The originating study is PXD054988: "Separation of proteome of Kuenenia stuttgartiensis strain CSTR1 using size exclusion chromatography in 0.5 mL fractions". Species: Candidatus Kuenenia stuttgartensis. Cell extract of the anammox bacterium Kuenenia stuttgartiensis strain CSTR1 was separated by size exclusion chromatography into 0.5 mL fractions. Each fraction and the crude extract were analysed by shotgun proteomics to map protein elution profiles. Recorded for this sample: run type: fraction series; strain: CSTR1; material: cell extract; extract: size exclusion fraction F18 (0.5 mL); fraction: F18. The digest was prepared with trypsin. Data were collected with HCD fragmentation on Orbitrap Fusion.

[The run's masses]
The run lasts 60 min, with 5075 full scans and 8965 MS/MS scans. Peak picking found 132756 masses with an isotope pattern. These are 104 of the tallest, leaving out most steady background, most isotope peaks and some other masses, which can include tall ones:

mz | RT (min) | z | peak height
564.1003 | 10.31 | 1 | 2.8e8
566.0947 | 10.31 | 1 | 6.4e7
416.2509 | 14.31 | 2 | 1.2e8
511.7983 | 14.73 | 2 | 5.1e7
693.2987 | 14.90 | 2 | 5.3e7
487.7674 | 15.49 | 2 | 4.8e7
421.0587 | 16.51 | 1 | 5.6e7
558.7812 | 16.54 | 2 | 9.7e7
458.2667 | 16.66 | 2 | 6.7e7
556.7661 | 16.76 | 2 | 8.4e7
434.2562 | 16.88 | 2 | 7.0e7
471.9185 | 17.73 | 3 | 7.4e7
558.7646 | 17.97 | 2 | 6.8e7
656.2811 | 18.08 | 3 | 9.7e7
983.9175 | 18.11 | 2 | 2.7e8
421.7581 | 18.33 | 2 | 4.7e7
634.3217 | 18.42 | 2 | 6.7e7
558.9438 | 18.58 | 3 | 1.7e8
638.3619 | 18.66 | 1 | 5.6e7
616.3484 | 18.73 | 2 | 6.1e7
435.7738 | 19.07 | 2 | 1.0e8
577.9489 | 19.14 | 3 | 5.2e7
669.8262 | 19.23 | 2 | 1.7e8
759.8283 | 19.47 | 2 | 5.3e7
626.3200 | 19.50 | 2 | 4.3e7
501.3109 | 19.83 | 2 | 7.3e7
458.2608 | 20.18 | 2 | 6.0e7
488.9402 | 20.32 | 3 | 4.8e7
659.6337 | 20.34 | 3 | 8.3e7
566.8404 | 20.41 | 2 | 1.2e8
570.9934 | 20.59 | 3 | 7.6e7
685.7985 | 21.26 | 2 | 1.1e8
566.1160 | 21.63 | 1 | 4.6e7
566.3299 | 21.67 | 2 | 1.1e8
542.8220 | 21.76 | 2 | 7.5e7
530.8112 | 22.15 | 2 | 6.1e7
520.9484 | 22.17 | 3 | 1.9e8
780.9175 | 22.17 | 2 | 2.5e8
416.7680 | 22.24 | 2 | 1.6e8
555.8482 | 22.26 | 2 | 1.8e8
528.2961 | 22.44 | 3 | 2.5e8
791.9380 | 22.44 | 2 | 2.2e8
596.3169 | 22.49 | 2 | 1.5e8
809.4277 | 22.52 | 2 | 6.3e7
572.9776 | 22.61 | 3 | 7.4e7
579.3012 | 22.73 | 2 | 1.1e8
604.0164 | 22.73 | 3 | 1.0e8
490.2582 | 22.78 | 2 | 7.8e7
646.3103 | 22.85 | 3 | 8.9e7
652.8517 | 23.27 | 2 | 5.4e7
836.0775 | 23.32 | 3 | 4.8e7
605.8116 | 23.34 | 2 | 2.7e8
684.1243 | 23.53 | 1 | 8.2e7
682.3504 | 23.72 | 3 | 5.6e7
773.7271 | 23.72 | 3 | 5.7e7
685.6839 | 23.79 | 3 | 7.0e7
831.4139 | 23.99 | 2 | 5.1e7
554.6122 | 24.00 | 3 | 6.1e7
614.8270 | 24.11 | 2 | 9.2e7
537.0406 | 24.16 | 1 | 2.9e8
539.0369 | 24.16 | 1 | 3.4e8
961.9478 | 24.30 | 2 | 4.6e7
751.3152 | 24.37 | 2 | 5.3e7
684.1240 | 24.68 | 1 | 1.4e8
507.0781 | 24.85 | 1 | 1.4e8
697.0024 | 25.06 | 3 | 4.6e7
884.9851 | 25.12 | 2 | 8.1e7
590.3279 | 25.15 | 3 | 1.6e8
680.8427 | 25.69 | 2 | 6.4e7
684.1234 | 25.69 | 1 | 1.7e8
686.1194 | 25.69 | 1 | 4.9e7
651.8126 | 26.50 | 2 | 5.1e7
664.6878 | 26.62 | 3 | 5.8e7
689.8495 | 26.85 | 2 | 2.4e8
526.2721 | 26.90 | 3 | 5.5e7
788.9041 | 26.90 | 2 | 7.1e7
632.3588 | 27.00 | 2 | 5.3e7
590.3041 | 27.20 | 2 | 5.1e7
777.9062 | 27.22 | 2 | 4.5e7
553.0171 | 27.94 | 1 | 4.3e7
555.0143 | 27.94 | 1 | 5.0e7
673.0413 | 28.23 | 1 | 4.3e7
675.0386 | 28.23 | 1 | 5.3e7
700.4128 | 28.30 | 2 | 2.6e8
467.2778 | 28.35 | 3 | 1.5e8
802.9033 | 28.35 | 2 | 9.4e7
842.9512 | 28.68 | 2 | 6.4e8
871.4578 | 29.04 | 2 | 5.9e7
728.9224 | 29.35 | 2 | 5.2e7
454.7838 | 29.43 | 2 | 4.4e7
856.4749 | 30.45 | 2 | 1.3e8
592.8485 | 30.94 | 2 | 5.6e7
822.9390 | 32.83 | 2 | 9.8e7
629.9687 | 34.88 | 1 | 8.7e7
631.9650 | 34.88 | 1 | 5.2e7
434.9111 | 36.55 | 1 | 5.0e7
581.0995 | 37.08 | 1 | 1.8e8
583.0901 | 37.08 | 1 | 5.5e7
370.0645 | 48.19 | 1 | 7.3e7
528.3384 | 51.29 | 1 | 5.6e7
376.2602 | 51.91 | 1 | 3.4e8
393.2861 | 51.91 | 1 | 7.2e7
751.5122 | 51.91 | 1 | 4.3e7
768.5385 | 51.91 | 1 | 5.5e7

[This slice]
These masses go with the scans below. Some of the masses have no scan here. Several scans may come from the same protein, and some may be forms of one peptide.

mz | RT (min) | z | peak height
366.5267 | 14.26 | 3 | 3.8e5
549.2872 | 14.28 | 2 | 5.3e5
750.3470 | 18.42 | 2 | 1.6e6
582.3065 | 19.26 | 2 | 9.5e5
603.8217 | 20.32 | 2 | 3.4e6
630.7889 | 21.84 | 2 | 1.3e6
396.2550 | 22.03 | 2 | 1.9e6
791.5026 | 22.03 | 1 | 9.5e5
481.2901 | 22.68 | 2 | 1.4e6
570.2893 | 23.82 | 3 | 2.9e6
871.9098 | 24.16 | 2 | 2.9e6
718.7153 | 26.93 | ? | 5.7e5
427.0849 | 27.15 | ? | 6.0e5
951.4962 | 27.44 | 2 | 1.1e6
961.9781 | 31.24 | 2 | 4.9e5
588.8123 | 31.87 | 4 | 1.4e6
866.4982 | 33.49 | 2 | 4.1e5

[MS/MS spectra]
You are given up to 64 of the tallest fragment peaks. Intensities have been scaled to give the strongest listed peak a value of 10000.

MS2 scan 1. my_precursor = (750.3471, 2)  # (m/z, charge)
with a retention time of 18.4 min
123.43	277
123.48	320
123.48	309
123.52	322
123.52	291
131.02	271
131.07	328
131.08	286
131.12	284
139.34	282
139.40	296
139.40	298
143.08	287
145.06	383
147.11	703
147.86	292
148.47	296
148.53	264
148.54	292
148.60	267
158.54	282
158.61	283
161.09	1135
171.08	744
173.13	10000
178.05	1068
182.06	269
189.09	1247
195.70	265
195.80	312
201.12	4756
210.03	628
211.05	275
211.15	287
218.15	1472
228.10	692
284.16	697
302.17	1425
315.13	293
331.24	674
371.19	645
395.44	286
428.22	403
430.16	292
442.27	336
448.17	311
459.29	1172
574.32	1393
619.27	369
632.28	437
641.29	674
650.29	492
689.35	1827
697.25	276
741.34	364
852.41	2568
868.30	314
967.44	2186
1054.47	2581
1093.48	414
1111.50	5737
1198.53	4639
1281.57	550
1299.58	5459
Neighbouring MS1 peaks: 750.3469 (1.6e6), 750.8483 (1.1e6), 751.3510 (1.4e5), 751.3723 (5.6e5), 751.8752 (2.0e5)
Assigned peaks: y(1) +K (147.11), y(2) +A (218.15), y(3) +I (331.24), y(4) +Q (459.29), y(5) +D (574.32), y(6) +D (689.35), y(7) +Y (852.41), y(8) +D (967.44), y(9) +S (1054.47), y(10) +G (1111.50), y(11) +S (1198.53), y(12) +T (1299.58), y(12)++ (650.29), b(2) +SI (201.12), b(3) +T (302.17), y(4)-NH3 (442.27), y(10)-H2O (1093.48), y(12)-H2O (1281.57), y(12)-H2O++ (641.29), b(3)-H2O (284.16), b(4)-H2O (371.19), b(5)-H2O (428.22), a(2) (173.13), p-H2O++ (741.34), int(SG) (145.06), int(TS-CO) (161.09), int(TS-H2O) (171.08), int(TS) (189.09)
Interpretation: SITSGSDYDDQIAK, 0.99

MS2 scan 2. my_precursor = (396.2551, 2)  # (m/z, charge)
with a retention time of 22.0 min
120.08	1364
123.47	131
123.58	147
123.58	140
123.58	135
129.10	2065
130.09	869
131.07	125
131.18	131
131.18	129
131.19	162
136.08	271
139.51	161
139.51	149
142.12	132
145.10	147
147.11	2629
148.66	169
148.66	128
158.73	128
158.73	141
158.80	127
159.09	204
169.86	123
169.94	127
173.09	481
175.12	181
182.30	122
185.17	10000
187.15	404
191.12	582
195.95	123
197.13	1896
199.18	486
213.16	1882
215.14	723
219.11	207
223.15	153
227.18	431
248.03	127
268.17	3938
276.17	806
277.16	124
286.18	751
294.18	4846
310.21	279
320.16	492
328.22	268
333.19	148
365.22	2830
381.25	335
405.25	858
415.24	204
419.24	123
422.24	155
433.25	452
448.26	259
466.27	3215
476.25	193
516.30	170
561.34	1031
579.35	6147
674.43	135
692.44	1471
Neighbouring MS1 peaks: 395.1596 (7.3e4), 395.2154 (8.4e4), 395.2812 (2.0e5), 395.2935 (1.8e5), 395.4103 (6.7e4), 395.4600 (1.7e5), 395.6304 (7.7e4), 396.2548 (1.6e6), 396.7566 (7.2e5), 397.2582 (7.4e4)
Assigned peaks: y(1) +K (147.11), y(2) +F (294.18), y(3) +A (365.22), y(4) +T (466.27), y(5) +L (579.35), y(6) +I (692.44), b(2) +VI (213.16), y(1)-H2O (129.10), y(1)-NH3 (130.09), y(2)-H2O (276.17), y(2)-NH3 (277.16), y(4)-H2O (448.26), y(5)-H2O (561.34), y(6)-H2O (674.43), a(2) (185.17), int(TA-CO) (145.10), int(TA) (173.09), int(LT-CO) (187.15), int(AF-CO) (191.12), int(LT-H2O) (197.13), int(IL-CO) (199.18), int(LT) (215.14), int(AF) (219.11), int(IL) (227.18), int(LTA-H2O) (268.17), int(LTA) (286.18), int(ILT-H2O) (310.21), int(TAF) (320.16), int(ILT) (328.22), int(LTAF) (433.25), immonium F (120.08)
Interpretation: VILTAFK, 0.99

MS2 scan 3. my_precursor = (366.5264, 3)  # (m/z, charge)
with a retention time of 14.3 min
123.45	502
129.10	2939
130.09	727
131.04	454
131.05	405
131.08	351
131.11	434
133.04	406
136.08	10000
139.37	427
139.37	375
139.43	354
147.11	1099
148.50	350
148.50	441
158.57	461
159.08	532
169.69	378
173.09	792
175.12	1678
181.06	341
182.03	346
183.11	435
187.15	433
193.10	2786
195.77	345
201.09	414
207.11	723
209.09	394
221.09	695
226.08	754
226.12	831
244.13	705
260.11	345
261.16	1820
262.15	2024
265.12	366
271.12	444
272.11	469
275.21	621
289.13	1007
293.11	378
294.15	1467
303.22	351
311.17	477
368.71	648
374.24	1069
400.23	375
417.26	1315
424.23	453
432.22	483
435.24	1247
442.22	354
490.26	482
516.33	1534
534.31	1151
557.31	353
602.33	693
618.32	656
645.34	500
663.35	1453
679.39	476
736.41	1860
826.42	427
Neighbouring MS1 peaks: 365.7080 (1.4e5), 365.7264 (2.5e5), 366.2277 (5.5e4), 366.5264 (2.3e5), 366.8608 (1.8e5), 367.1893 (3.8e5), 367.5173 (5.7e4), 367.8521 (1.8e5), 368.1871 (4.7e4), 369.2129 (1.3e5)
Assigned peaks: y(1) +K (147.11), y(2) +K (275.21), y(3) +C(+57.02) (435.24), y(4) +V (534.31), y(5) +E (663.35), y(6) +Y (826.42), y(7)++ +G (442.22), y(1)-H2O (129.10), y(1)-NH3 (130.09), y(5)-H2O (645.34), a(2) (187.15), immonium C(cam) (133.04), immonium Y (136.08)
Interpretation: ITGYEVC(+57.02)KK, 0.99
Likely co-fragmented peptide: YAEGYVNKR (3+), giving y(1) (175.12), y(2) (303.22), y(3) (417.26), y(4) (516.33), y(5) (679.39), y(6) (736.41)

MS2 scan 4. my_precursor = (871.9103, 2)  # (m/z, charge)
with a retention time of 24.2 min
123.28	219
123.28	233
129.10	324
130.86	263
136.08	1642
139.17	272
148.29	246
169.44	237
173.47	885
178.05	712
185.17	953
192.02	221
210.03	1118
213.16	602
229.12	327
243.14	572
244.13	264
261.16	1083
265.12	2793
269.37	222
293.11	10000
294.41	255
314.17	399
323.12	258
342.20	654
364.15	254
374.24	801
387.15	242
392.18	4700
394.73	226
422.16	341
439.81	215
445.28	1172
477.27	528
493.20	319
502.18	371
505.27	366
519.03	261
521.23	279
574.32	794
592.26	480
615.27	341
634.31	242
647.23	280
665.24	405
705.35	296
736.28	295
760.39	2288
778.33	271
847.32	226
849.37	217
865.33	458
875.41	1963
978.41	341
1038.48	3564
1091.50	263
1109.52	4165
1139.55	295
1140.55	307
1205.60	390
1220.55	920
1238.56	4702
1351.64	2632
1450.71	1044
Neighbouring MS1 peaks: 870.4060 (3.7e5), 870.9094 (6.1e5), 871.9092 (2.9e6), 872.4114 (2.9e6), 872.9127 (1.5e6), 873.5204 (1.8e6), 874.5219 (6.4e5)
Assigned peaks: y(2) +NK (261.16), y(3) +L (374.24), y(4) +A (445.28), y(5) +E (574.32), y(7) +GE (760.39), y(8) +D (875.41), y(9) +Y (1038.48), y(10) +A (1109.52), y(11) +E (1238.56), y(12) +I (1351.64), y(13) +V (1450.71), b(2) +YE (293.11), b(3) +V (392.18), b(4) +I (505.27), b(5) +E (634.31), b(6) +A (705.35), y(1)-H2O (129.10), y(2)-NH3 (244.13), y(10)-H2O (1091.50), y(11)-H2O (1220.55), a(2) (265.12), a(4) (477.27), int(VI-CO) (185.17), int(VI) (213.16), int(EV) (229.12), int(IE) (243.14), int(IEA) (314.17), int(EVI) (342.20), int(EAY) (364.15), int(GEEA) (387.15), immonium Y (136.08)
Interpretation: YEVIEAYDGEEALNK, 0.99

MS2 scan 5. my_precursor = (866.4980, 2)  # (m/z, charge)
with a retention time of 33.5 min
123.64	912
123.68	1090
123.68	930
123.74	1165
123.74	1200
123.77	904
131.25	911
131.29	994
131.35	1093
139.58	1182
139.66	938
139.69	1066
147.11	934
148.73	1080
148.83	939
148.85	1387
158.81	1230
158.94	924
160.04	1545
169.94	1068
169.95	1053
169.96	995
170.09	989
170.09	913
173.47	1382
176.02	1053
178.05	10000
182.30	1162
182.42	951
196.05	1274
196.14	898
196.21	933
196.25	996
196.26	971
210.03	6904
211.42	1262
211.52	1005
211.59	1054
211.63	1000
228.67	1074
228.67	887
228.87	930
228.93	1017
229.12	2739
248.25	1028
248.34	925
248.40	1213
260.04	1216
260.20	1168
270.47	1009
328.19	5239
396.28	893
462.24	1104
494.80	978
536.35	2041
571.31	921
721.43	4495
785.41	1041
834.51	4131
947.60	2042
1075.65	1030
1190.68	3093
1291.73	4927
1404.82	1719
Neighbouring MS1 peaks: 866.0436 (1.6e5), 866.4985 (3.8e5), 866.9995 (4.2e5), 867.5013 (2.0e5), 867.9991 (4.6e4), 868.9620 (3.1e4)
Assigned peaks: y(1) +K (147.11), y(2) +I (260.20), y(4) +YI (536.35), y(6) +GQ (721.43), y(7) +L (834.51), y(8) +L (947.60), y(9) +Q (1075.65), y(10) +D (1190.68), y(11) +T (1291.73), y(12) +L (1404.82), b(2) +ID (229.12), b(3) +V (328.19), b(7) (785.41), int(LGQY) (462.24)
Interpretation: IDVLTDQLLGQYIIK, 0.99

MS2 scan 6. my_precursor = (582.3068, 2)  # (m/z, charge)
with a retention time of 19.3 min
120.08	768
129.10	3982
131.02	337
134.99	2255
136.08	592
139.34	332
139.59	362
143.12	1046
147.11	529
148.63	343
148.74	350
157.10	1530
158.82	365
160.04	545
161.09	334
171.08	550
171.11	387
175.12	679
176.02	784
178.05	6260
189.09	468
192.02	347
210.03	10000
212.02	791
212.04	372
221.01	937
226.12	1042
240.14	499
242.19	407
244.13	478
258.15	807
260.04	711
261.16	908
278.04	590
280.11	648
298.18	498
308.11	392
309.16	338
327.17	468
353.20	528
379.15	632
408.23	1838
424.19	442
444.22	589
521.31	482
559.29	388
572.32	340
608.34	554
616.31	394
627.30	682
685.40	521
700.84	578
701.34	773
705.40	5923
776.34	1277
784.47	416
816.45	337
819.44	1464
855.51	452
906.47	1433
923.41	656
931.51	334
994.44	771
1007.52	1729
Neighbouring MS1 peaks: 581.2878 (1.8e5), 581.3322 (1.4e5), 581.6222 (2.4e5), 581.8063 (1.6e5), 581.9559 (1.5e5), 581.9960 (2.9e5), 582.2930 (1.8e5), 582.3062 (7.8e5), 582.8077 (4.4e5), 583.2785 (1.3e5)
Assigned peaks: y(1) +K (147.11), y(2) +N (261.16), y(3) +F (408.23), y(4) +I (521.31), y(5) +S (608.34), y(6) +P (705.40), y(6)++ (353.20), y(7) +N (819.44), y(8) +S (906.47), y(9) +T (1007.52), b(2) +GV (157.10), b(3) +T (258.15), y(2)-NH3 (244.13), b(3)-H2O (240.14), b(4)-H2O (327.17), a(2) (129.10), int(PSI) (298.18), int(PSIFN) (559.29), immonium F (120.08)
Interpretation: GVTSNPSIFNK, 0.99

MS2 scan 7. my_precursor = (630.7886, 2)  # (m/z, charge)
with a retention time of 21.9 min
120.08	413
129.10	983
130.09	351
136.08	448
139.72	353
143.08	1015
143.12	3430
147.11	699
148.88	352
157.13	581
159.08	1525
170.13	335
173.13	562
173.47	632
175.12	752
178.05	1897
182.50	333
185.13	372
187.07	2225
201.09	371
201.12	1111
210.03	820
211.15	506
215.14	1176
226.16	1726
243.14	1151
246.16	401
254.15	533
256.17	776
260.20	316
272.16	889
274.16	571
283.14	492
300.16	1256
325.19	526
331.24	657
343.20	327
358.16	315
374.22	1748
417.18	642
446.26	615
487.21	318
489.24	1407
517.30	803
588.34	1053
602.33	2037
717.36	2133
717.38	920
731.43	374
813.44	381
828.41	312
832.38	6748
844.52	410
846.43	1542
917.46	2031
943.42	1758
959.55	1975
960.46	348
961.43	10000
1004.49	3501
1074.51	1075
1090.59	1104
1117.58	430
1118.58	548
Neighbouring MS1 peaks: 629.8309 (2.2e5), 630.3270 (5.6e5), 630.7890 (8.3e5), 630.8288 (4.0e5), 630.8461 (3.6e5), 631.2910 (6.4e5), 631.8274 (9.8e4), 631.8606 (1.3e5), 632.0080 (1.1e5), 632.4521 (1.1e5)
Assigned peaks: y(1) +R (175.12), y(2) +A (246.16), y(3) +Q (374.22), y(4) +D (489.24), y(5) +L (602.33), y(6) +D (717.36), y(7) +D (832.38), y(8) +E (961.43), y(9) +I (1074.51), b(2) +DA (187.07), b(3) +I (300.16), y(8)-H2O (943.42), a(2) (159.08), a(3) (272.16), int(AI-CO) (157.13), int(AI) (185.13), int(IE-CO) (215.14), int(IE) (243.14), int(IED) (358.16)
Interpretation: DAIEDDLDQAR, 0.99

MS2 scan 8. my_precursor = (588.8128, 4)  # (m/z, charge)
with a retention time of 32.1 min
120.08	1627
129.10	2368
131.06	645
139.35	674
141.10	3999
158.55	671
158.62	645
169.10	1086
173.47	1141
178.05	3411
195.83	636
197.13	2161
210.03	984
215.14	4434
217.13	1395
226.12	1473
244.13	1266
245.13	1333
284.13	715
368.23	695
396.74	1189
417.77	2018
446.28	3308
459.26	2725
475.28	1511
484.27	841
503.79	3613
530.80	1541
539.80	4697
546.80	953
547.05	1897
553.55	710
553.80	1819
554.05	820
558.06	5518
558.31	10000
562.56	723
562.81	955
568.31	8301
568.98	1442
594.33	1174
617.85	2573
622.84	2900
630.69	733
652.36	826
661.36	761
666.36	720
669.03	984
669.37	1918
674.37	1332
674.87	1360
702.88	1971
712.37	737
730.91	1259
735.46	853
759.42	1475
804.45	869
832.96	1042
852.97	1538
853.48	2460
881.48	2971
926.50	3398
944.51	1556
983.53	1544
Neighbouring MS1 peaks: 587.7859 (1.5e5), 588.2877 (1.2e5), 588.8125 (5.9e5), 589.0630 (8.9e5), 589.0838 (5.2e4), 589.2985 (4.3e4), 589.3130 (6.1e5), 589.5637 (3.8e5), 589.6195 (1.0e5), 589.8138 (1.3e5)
Assigned peaks: none made
Interpretation: unidentified

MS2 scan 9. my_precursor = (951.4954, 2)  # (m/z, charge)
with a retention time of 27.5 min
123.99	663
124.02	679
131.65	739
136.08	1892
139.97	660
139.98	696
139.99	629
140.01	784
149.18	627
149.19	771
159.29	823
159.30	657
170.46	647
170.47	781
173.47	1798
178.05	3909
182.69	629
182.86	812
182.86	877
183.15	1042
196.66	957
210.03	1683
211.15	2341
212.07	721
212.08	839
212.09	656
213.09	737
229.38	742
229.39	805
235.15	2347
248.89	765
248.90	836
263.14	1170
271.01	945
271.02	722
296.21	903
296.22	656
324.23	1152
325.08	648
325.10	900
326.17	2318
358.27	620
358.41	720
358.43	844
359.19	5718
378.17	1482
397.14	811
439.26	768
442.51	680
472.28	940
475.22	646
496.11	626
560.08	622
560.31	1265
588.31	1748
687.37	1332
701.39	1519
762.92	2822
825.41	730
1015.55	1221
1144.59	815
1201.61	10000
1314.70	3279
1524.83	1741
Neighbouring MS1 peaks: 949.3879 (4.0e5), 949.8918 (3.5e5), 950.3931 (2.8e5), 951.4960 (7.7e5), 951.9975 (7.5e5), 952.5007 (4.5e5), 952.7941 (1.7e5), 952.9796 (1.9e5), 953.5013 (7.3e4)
Assigned peaks: y(3) +PDK (359.19), y(4) +L (472.28), y(6) +NT (687.37), y(9) +NTI (1015.55), y(10) +E (1144.59), y(11) +G (1201.61), y(12) +I (1314.70), y(14) +PL (1524.83), y(14)++ (762.92), b(2) +YV (263.14), b(3) +D (378.17), b(4) +P (475.22), b(5) +L (588.31), b(6) +I (701.39), a(2) (235.15), a(5) (560.31), int(PL-CO) (183.15), int(PL) (211.15), int(DP) (213.09), int(PLI) (324.23), int(DPL) (326.17), int(DPLI) (439.26), immonium Y (136.08)
Interpretation: YVDPLIGENTINTLPDK, 0.99

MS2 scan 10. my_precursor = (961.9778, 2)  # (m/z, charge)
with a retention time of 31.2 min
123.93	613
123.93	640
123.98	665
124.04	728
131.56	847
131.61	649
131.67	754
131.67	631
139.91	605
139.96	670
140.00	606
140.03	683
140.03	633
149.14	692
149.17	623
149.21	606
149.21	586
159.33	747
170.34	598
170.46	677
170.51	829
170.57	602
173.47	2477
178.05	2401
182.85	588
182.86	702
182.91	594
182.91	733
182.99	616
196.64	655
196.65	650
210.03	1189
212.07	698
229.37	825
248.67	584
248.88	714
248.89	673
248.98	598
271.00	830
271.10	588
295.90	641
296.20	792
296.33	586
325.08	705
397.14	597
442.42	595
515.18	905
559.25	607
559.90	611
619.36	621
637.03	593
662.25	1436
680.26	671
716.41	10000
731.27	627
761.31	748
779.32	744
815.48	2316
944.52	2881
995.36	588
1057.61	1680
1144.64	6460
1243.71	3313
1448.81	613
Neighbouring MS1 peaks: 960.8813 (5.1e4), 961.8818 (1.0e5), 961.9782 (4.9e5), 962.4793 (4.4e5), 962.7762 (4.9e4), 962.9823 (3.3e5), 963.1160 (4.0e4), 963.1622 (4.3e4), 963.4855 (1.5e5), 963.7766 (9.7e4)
Assigned peaks: y(5) (619.36), y(6) +P (716.41), y(7) +V (815.48), y(8) +E (944.52), y(9) +L (1057.61), y(10) +S (1144.64), y(11) +V (1243.71), b(7) (680.26), b(8) +V (779.32), b(6)-H2O (515.18), b(7)-H2O (662.25), b(8)-H2O (761.31)
Interpretation: SDGTDGFVSLEVPPYLAR, 0.90

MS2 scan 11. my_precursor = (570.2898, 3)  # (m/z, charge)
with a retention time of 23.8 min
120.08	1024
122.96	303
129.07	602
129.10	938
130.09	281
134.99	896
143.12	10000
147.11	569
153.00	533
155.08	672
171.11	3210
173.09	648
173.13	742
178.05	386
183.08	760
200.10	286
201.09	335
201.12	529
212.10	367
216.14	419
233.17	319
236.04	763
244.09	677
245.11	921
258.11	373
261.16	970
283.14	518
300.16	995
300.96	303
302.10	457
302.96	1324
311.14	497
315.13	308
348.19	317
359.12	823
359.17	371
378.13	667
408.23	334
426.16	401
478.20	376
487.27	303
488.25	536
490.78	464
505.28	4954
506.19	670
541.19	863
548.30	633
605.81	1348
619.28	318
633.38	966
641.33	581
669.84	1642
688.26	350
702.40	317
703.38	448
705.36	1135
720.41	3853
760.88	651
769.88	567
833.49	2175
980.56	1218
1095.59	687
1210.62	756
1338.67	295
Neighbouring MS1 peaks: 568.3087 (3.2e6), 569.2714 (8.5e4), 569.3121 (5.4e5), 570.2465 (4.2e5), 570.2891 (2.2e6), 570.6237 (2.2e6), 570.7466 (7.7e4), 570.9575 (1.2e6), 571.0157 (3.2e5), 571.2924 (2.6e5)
Assigned peaks: y(1) +K (147.11), y(2) +N (261.16), y(3) +F (408.23), y(4) +P (505.28), y(5) +K (633.38), y(6) +S (720.41), y(7) +I (833.49), y(8) +F (980.56), y(8)++ (490.78), y(9) +D (1095.59), y(9)++ (548.30), y(10) +D (1210.62), y(10)++ (605.81), y(11)++ +A (641.33), y(12) +G (1338.67), y(12)++ (669.84), y(13)++ +A (705.36), y(14)++ +E (769.88), b(2) +GI (171.11), b(3) +E (300.16), y(1)-H2O (129.10), y(1)-NH3 (130.09), y(4)-H2O (487.27), y(4)-NH3 (488.25), y(6)-H2O (702.40), y(6)-NH3 (703.38), y(14)-H2O++ (760.88), a(2) (143.12), int(AG) (129.07), int(EA-CO) (173.09), int(IS-CO) (173.13), int(EA-H2O) (183.08), int(AGA) (200.10), int(EA) (201.09), int(IS) (201.12), int(SK) (216.14), int(GAD) (244.09), int(EAG) (258.11), int(ADD) (302.10), int(AGAD) (315.13), int(FIS) (348.19), int(GADD) (359.12), int(PFN) (359.17), int(DDF) (378.13), immonium F (120.08)
Interpretation: GIEAGADDFISKPFNK, 0.99

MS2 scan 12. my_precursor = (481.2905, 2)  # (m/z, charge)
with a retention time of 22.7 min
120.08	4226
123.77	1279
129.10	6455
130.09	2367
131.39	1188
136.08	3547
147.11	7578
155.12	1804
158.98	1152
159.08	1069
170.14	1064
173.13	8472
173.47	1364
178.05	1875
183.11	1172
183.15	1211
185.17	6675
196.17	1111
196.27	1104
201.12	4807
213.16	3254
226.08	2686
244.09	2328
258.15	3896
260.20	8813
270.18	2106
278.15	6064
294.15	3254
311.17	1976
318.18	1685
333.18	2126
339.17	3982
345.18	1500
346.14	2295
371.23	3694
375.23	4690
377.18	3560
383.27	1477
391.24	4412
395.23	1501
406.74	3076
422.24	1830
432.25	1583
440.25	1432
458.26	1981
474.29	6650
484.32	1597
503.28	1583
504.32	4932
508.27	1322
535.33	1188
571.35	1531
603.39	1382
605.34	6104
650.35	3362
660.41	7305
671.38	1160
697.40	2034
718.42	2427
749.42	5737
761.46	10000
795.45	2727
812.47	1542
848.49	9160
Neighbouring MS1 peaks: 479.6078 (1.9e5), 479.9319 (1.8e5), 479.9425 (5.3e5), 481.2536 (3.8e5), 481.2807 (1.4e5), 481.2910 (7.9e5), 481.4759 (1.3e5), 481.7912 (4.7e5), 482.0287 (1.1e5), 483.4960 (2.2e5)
Assigned peaks: y(1) +K (147.11), y(2) +M (278.15), y(3) +I (391.24), y(4) +L (504.32), y(5) +V (603.39), y(6) +G (660.41), y(7) +T (761.46), y(8) +S (848.49), b(2) +LS (201.12), b(5) +TGV (458.26), b(6) +L (571.35), y(1)-H2O (129.10), y(1)-NH3 (130.09), b(2)-H2O (183.11), b(5)-H2O (440.25), a(2) (173.13), int(TGV) (258.15), int(GVL) (270.18), int(STGV) (345.18), int(TGVL) (371.23), int(GVLI) (383.27)
Interpretation: LSTGVLIMK, 0.99

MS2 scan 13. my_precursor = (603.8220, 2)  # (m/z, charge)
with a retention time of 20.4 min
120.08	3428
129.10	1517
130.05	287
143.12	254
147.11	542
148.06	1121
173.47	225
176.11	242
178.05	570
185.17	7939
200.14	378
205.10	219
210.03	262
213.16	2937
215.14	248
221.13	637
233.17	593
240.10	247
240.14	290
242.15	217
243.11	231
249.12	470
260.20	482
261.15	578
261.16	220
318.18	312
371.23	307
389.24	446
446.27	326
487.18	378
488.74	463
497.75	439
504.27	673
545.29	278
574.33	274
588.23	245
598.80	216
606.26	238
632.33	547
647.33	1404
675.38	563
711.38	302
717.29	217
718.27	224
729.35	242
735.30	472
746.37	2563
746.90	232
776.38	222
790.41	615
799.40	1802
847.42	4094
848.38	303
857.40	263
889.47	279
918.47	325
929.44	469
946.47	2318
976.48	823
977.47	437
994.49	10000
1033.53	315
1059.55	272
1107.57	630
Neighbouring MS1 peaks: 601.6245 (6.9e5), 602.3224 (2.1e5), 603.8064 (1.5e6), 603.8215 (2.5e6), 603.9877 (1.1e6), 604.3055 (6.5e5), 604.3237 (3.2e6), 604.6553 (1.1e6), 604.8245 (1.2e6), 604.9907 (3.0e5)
Assigned peaks: y(1) +K (147.11), y(2) +L (260.20), y(8) (889.47), b(2) +IF (261.16), b(3) +G (318.18), y(1)-H2O (129.10), b(9)-H2O (929.44), a(2) (233.17), immonium F (120.08)
Interpretation: IFGEISADNLK, 0.65

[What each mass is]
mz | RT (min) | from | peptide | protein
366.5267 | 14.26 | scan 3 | ITGYEVC(+57.02)KK | Response regulatory domain-containing protein (Q1PXZ7)
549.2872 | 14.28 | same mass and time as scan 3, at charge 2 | ITGYEVC(+57.02)KK | Response regulatory domain-containing protein (Q1PXZ7)
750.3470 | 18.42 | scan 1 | SITSGSDYDDQIAK | talA
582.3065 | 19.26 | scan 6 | GVTSNPSIFNK | talA
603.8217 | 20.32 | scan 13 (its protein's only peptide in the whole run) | IFGEISADNLK (uncertain) | MsbA, if the peptide is right (rests on one peptide)
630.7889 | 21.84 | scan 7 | DAIEDDLDQAR | talA
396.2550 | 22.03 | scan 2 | VILTAFK | Response regulatory domain-containing protein (Q1PXZ7)
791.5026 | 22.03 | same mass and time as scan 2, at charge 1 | VILTAFK | Response regulatory domain-containing protein (Q1PXZ7)
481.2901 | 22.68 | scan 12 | LSTGVLIMK | Response regulatory domain-containing protein (Q1PXZ7)
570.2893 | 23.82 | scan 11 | GIEAGADDFISKPFNK | Response regulatory domain-containing protein (Q1PXZ7)
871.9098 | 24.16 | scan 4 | YEVIEAYDGEEALNK | Response regulatory domain-containing protein (Q1PXZ7)
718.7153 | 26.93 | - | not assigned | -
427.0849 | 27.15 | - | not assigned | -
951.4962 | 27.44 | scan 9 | YVDPLIGENTINTLPDK | talA
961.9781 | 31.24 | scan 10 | SDGTDGFVSLEVPPYLAR | talA
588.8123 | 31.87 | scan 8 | not assigned | -
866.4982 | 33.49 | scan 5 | IDVLTDQLLGQYIIK | talA

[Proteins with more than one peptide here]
- Scans 1, 5, 6, 7, 9 and 10: 6 peptides of Transaldolase (talA, Q1Q775, Kuenenia stuttgartiensis). These scans cover residues 40-64, 98-115, 206-220, 288-304 and 318-328 of its 380 residues.
- Scans 2, 3, 4, 11 and 12: 5 peptides of Response regulatory domain-containing protein (KsCSTR_03160, Q1PXZ7, Kuenenia stuttgartiensis). These scans cover residues 19-40, 58-66, 93-108 and 228-236 of its 238 residues.